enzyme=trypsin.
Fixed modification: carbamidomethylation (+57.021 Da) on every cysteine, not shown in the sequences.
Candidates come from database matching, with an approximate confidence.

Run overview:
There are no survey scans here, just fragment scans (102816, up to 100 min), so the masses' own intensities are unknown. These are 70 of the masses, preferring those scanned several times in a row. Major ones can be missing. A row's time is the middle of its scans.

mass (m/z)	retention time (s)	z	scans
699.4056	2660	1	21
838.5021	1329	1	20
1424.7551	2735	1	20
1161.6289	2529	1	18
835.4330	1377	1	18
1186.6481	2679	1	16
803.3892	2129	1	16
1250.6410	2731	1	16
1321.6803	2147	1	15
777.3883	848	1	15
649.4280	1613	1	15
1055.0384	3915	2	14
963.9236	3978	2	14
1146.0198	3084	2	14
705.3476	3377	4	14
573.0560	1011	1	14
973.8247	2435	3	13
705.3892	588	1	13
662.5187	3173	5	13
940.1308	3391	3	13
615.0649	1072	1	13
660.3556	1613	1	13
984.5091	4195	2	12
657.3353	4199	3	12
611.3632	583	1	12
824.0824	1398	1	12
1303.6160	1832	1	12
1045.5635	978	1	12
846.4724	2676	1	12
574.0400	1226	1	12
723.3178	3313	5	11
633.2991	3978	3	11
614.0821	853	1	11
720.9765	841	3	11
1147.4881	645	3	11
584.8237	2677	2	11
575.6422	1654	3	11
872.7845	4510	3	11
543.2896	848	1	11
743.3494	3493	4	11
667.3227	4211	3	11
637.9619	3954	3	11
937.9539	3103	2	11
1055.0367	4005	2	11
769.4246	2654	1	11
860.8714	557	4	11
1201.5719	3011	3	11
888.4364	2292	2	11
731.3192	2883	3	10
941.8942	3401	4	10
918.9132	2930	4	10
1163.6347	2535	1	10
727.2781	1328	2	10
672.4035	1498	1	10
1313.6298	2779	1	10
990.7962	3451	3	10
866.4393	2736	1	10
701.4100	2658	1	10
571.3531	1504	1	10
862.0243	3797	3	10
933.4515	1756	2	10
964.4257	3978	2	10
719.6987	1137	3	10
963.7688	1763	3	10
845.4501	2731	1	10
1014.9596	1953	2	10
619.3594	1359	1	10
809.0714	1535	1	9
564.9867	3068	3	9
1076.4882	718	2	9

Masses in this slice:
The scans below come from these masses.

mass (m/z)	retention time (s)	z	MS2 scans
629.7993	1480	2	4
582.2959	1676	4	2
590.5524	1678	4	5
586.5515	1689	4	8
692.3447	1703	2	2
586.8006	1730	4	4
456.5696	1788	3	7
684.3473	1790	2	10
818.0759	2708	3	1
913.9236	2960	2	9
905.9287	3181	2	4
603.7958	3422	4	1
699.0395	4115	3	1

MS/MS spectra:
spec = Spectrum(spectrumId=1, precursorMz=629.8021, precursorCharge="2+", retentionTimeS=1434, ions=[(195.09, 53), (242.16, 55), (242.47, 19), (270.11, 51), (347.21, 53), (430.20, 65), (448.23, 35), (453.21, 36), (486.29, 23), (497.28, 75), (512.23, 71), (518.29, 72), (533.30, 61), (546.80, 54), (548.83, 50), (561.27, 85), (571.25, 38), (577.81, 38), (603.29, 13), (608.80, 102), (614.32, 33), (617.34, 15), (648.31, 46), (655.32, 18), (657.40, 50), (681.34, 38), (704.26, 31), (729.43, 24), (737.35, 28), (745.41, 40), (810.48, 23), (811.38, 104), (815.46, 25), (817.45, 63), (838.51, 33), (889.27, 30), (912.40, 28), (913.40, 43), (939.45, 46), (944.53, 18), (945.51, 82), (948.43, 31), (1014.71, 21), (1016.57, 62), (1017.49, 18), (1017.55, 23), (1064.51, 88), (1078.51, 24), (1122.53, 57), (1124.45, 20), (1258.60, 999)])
Peptide call: HGPGVYWDTAR
Estimated probability: 99%
Peak annotations: 195.09 b2 | 347.21 y3 | 448.23 b5 | 561.27 y10^2+ | 648.31 y5 | 811.38 y6 | 912.40 b8 | 1064.51 y9 | 1258.60 p

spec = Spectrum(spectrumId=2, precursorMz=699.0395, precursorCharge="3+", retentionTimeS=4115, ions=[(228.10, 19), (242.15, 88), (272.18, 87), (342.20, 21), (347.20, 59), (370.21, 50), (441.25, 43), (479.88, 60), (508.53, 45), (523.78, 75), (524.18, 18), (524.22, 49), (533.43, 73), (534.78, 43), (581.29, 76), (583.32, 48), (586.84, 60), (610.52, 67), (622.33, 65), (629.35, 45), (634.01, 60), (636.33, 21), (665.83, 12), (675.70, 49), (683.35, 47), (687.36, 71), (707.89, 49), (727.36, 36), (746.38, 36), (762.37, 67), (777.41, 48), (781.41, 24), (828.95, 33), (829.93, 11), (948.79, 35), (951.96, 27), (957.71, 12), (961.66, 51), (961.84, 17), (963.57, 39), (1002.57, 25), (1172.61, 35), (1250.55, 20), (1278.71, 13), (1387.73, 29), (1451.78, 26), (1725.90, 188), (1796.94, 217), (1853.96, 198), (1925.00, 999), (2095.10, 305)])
Peptide call: AVAGAATSSTIRDLVTSFAEK
Estimated probability: 99%
Peak annotations: 242.15 b3 | 347.20 y3 | 370.21 b5 | 581.29 y5 | 583.32 y10^2+ | 777.41 y14^2+ | 781.41 y7 | 1278.71 y11 | 1725.90 y16 | 1796.94 y17 | 1853.96 y18 | 1925.00 y19 | 2095.10 p

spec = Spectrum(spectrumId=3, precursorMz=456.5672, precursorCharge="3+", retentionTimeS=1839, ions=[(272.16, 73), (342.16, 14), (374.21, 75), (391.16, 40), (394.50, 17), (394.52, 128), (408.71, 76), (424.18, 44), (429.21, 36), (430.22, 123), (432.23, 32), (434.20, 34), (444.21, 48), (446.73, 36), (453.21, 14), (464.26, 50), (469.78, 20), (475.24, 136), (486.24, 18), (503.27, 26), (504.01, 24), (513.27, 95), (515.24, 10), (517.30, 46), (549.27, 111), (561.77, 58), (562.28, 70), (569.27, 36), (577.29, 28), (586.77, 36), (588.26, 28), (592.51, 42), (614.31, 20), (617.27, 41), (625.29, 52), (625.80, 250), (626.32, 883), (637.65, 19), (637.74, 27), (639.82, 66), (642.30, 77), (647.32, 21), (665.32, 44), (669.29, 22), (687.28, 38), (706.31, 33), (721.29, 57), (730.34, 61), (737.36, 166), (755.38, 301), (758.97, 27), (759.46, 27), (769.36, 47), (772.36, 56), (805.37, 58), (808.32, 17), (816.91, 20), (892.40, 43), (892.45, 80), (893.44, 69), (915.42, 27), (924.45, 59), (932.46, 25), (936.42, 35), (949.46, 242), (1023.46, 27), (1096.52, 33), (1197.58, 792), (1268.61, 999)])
Peptide call: VATFGHQYAFAR
Estimated probability: 99%
Peak annotations: 272.16 b3 | 444.21 b8-17^2+ | 446.73 y7^2+ | 464.26 y4 | 475.24 y8^2+ | 561.77 b10^2+ | 625.80 y11-18^2+ | 755.38 y6 | 892.45 y7 | 949.46 y8 | 1096.52 y9 | 1197.58 y10 | 1268.61 y11

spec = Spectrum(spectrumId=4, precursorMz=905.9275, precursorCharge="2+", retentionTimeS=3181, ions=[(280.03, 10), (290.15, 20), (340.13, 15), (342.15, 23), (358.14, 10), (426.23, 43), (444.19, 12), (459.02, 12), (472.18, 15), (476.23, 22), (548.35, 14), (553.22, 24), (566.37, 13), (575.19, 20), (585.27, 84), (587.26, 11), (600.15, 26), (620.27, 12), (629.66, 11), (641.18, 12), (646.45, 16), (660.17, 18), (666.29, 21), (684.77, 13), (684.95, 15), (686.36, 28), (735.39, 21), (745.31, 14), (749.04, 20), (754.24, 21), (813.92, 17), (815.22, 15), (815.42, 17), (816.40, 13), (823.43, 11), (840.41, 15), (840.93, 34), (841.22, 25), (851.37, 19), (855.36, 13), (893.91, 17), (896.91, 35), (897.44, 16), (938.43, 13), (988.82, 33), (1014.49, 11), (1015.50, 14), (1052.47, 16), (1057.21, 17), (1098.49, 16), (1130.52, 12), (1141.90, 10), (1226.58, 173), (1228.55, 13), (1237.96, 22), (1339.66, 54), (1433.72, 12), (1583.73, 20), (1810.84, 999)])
Peptide call: MPENLPDAQEPLWDR
Estimated probability: 99%
Peak annotations: 290.15 y2 | 340.13 b3-18 | 358.14 b3 | 444.19 a4 | 472.18 b4 | 476.23 y3 | 585.27 b5 | 686.36 y5 | 815.42 y6 | 840.41 y14^2+ | 851.37 b8-17 | 896.91 p-18^2+ | 1014.49 y8 | 1226.58 y10 | 1339.66 y11 | 1810.84 p

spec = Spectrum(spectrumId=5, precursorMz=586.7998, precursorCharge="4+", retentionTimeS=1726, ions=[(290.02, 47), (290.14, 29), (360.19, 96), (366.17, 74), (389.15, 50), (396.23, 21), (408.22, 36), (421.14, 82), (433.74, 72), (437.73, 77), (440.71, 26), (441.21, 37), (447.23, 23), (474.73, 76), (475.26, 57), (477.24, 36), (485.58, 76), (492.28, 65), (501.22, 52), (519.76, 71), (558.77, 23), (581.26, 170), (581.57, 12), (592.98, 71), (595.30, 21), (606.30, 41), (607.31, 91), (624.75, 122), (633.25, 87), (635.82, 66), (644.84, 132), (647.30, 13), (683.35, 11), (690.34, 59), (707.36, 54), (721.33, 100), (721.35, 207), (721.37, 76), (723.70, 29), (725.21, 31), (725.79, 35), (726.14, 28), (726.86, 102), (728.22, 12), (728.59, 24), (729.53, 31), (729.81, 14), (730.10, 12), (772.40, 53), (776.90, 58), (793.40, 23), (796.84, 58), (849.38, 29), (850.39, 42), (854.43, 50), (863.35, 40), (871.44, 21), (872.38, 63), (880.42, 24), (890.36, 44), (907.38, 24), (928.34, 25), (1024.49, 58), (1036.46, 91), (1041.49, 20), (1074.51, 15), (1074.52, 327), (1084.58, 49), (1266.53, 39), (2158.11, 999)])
Peptide call: GQ(deam)PREPQVYTLPPSREEMTK
Estimated probability: 25%
Also possible: GQPREPQ(deam)VYTLPPSREEMTK, probability 20%
Peak annotations (best match): 440.71 y7^2+ | 447.23 b8^2+ | 519.76 b9-18^2+ | 635.82 b11^2+ | 644.84 y11^2+ | 793.40 y6 | 854.43 b15^2+ | 880.42 y7 | 1074.52 y9 | 2158.11 y18

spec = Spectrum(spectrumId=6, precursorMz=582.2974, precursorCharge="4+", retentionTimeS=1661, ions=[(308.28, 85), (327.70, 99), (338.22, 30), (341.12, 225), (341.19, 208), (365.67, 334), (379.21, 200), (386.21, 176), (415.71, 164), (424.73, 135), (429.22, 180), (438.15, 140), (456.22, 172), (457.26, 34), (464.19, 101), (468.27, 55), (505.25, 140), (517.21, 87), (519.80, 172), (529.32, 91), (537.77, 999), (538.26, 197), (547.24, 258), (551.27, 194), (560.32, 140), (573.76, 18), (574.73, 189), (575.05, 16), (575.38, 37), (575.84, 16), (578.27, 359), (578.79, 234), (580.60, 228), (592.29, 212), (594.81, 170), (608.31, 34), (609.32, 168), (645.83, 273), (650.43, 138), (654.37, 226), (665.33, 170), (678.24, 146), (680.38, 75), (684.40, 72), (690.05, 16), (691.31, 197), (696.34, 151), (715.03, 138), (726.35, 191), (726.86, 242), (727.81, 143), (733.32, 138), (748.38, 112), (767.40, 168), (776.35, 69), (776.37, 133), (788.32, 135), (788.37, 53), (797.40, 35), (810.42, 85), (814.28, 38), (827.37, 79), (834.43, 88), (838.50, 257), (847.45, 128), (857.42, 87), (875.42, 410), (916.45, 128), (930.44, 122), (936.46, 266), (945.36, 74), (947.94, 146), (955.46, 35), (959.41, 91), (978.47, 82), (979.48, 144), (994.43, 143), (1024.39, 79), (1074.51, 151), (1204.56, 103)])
Peptide call: no confident match

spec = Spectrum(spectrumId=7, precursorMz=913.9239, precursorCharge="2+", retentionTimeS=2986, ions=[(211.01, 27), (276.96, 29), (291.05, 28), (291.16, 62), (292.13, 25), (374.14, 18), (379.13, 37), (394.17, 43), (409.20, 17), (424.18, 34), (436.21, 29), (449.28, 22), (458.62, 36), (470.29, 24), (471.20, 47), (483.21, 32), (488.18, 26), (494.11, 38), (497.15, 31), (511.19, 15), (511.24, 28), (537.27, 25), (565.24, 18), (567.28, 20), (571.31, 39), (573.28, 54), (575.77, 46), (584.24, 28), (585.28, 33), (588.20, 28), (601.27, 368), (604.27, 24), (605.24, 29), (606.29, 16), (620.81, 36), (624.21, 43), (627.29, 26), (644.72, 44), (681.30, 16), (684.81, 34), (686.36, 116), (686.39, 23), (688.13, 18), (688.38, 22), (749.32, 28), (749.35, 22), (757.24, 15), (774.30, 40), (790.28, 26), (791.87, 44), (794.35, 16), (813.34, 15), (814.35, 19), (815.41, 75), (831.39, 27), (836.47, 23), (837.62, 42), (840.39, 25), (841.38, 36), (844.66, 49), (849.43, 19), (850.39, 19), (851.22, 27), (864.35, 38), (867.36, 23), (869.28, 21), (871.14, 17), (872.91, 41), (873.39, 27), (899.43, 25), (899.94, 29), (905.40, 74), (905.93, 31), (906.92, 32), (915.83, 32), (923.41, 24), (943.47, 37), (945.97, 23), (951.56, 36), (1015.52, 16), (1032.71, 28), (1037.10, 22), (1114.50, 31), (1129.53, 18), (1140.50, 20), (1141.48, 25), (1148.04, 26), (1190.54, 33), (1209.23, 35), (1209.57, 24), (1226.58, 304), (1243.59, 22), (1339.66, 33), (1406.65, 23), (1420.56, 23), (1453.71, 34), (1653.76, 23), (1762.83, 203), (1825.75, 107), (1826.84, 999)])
Relative to scan 4, this peptide measures about 15.99 Da heavier. Recurring here: that scan's y5, y6, y10, y11 and y14^2+. Moved by the same mass: that scan's b3 to 374.14, b4 to 488.18, b5 to 601.27.
Peptide call: M(ox)PENLPDAQEPLWDR
Estimated probability: 98%
Peak annotations: 374.14 b3 | 424.18 b4-64 | 488.18 b4 | 537.27 b5-64 | 584.24 b5-17 | 601.27 b5 | 681.30 b6-17 | 686.36 y5 | 749.35 b7-64 | 791.87 y13^2+ | 813.34 b7 | 815.41 y6 | 831.39 y14-18^2+ | 840.39 y14^2+ | 867.36 b8-17 | 905.40 p-17^2+ | 943.47 y7 | 1129.53 y9 | 1141.48 b10 | 1209.57 y10-17 | 1226.58 y10 | 1339.66 y11 | 1453.71 y12 | 1826.84 p

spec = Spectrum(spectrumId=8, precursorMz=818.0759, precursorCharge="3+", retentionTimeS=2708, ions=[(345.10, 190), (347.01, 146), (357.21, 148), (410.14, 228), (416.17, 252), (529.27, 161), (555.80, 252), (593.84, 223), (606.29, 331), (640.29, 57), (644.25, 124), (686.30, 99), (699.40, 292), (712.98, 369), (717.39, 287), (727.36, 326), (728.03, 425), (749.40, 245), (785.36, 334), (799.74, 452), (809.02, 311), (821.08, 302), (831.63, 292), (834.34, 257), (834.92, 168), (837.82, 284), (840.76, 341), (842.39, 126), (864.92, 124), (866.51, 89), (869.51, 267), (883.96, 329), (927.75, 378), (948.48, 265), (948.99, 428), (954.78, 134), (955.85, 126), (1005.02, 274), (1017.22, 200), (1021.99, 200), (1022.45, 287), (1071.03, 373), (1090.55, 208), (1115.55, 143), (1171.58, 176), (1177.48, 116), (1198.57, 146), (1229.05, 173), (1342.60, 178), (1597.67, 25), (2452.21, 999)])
Peptide call: GDVN(deam)GIEVGANSN(deam)IQDNAIVHVSK
Estimated probability: 30%
Also possible: GDVN(deam)GIEVGAN(deam)SNIQDNAIVHVSK, probability 25%; GDVN(deam)GIEVGANSNIQDN(deam)AIVHVSK, probability 5%
Peak annotations (best match): 555.80 y10^2+ | 686.30 b7 | 785.36 b8 | 842.39 b9 | 883.96 y17^2+ | 948.48 y18^2+ | 948.99 y18^2+ isotope | 1005.02 y19^2+ | 1342.60 b14

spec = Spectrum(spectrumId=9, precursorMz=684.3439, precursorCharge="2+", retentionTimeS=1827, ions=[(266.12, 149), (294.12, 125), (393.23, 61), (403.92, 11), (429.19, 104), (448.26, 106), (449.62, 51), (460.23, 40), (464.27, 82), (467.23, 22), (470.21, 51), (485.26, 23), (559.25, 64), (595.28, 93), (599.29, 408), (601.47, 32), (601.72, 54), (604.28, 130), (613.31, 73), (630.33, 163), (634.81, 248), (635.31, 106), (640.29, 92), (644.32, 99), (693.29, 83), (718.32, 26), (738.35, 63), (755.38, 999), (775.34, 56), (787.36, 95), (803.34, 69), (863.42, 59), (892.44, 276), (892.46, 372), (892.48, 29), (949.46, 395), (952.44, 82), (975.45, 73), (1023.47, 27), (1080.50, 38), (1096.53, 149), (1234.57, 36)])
Same neutral mass as scan 3, at another charge and at about the same time. Recurring here: scan 3's y4, y6, y7, y8 and y9.
Peptide call: VATFGHQYAFAR
Estimated probability: 99%
Peak annotations: 266.12 int. HQ | 393.23 y3 | 464.27 y4 | 470.21 int. FGHQ | 599.29 y10^2+ | 613.31 b6 | 634.81 y11^2+ | 738.35 y6-17 | 755.38 y6 | 892.44 y7 | 949.46 y8 | 975.45 b9 | 1096.53 y9

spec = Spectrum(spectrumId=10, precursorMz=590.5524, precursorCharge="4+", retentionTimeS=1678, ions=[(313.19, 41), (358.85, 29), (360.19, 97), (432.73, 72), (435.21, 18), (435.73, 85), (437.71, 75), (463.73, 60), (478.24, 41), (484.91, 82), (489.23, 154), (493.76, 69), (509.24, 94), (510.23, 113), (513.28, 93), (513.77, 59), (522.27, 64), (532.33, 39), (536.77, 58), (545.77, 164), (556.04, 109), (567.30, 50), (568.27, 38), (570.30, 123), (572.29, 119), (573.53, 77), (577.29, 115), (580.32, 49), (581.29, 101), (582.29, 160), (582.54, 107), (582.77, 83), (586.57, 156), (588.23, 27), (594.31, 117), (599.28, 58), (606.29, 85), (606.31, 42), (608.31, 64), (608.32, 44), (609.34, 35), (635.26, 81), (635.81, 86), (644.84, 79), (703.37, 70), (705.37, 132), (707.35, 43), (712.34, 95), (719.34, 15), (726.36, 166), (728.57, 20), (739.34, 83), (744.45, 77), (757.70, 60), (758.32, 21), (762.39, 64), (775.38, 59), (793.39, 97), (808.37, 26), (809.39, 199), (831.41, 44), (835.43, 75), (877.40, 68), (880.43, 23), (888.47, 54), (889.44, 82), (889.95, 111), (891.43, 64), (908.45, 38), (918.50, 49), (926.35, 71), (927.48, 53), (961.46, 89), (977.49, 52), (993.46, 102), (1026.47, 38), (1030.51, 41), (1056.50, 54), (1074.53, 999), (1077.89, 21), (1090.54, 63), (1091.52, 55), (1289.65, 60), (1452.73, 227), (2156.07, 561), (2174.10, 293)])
Peptide call: GQPREP(ox)QVYTLPPSREEMTK
Estimated probability: 55%
Also possible: GQP(ox)REPQVYTLPPSREEMTK, probability 15%
Peak annotations (best match): 358.85 y9^3+ | 489.23 y8^2+ | 568.27 b5 | 594.31 y10^2+ | 599.28 int. PSREE | 644.84 y11^2+ | 726.36 y12^2+ | 775.38 y6-18 | 793.39 y6 | 809.39 b7 | 831.41 y14-17^2+ | 880.43 y7 | 891.43 b8-17 | 908.45 b8 | 977.49 y8 | 1030.51 y17-17^2+ | 1056.50 b18^2+ | 1074.53 y9 | 2156.07 y18-18 | 2174.10 y18

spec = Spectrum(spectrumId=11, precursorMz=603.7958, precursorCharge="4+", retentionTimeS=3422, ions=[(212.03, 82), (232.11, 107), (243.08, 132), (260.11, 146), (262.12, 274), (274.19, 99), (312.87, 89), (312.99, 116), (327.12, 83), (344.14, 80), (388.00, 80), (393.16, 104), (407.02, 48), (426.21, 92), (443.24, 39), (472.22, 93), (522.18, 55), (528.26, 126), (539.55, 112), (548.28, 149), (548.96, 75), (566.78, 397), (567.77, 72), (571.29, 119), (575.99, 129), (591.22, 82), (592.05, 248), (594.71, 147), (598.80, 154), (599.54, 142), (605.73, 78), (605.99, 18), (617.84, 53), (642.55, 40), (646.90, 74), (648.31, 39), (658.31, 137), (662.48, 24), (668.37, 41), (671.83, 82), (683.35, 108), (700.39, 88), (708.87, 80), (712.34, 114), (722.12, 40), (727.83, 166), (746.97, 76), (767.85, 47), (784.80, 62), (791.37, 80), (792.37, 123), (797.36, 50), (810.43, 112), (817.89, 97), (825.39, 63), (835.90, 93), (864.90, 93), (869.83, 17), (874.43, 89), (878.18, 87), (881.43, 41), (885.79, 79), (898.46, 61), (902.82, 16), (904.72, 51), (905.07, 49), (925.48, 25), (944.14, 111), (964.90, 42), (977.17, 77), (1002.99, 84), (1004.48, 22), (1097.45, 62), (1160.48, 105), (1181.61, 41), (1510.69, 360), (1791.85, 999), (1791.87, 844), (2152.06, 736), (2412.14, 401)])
Peptide call: MQFNVPIAGHGDCYDRYLVR at M+1
Estimated probability: 85%
Peak annotations: 232.11 a2 | 243.08 b2-17 | 260.11 b2 | 274.19 y2 | 548.28 b10^2+ | 567.77 b11-18^2+ | 791.37 y13^2+ | 1002.99 y17^2+ | 1510.69 y12 | 1791.85 y15 | 2152.06 y18

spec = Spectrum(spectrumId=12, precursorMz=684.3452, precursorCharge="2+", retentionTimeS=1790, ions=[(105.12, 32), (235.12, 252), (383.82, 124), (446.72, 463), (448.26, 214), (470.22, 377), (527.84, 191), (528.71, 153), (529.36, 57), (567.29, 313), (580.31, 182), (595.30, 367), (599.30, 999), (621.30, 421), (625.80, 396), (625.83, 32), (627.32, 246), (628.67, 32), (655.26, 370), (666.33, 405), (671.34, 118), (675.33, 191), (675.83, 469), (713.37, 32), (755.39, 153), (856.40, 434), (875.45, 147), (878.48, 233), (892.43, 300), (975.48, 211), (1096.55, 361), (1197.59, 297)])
Same precursor as scan 9. Recurring here: that scan's y6, y7 and y10^2+.
Peptide call: VATFGHQYAFAR
Estimated probability: 98%
Peak annotations: 446.72 y7^2+ | 470.22 int. FGHQ | 595.30 b6-18 | 599.30 y10^2+ | 625.80 y11-18^2+ | 627.32 y5 | 675.33 p-18^2+ | 675.83 p-17^2+ | 755.39 y6 | 892.43 y7 | 975.48 b9 | 1096.55 y9 | 1197.59 y10

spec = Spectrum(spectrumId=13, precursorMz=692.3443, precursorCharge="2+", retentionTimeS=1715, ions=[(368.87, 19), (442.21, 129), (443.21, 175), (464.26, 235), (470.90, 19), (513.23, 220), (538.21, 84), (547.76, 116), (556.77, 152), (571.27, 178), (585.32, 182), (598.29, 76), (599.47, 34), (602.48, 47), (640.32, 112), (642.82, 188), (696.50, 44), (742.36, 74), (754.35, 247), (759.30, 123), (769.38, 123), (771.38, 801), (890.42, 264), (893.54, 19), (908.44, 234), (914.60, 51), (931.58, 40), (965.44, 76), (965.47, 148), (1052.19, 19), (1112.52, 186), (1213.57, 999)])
Peptide call: unidentified

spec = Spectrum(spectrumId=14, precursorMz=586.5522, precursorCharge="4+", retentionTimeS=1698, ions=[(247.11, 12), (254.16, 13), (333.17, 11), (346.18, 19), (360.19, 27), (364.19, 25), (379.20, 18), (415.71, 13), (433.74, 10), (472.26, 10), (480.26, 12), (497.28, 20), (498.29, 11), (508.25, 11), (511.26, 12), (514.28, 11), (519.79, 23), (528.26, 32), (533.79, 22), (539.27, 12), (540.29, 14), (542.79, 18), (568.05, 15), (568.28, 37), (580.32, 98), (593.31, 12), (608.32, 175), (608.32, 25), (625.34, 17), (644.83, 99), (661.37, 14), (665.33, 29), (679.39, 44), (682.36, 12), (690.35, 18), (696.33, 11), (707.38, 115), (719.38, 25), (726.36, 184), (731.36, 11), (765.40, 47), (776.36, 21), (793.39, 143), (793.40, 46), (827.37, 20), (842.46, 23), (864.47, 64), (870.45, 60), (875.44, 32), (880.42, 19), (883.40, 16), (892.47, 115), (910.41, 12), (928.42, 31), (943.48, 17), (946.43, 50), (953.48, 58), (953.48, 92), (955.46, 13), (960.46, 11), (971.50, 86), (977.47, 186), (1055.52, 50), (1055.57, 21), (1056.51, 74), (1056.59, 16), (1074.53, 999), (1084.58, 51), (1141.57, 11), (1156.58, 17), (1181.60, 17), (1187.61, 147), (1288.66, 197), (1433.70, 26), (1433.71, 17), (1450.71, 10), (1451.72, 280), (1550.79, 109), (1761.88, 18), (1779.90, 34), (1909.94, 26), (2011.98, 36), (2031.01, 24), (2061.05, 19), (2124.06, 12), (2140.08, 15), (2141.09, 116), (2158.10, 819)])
Peptide call: GQPREPQVYTLPPSREEMTK
Estimated probability: 99%
Peak annotations: 254.16 int. PR | 333.17 b6^2+ | 346.18 int. VYT-18 | 364.19 int. VYT | 379.20 y3 | 480.26 int. PREP | 508.25 y4 | 511.26 int. QPRE | 528.26 b9^2+ | 540.29 a5 | 568.28 b5 | 608.32 int. PREPQ | 644.83 y11^2+ | 665.33 b6 | 696.33 int. PPSREE | 707.38 int. PREPQV | 726.36 y12^2+ | 765.40 a7 | 776.36 b7-17 | 793.39 b7 | 864.47 a8 | 875.44 b8-17 | 880.42 y7 | 892.47 b8 | 977.47 y8 | 1055.52 b9 | 1056.51 y9-18 | 1074.53 y9 | 1156.58 b10 | 1187.61 y10 | 1288.66 y11 | 1433.71 y12-18 | 1451.72 y12 | 1550.79 b14 | 2061.05 y17 | 2140.08 y18-18 | 2141.09 y18-17 | 2158.10 y18

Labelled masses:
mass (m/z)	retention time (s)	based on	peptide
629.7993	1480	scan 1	HGPGVYWDTAR
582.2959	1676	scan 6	unknown
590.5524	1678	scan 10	GQPREP(ox)QVYTLPPSREEMTK (uncertain)
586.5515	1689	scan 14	GQPREPQVYTLPPSREEMTK
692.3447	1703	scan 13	unknown
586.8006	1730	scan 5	GQ(deam)PREPQVYTLPPSREEMTK (only a guess)
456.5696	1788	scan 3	VATFGHQYAFAR
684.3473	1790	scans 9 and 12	VATFGHQYAFAR
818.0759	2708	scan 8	GDVN(deam)GIEVGANSN(deam)IQDNAIVHVSK (only a guess)
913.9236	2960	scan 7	M(ox)PENLPDAQEPLWDR
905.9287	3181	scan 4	MPENLPDAQEPLWDR
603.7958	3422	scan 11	MQFNVPIAGHGDCYDRYLVR at M+1
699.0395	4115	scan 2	AVAGAATSSTIRDLVTSFAEK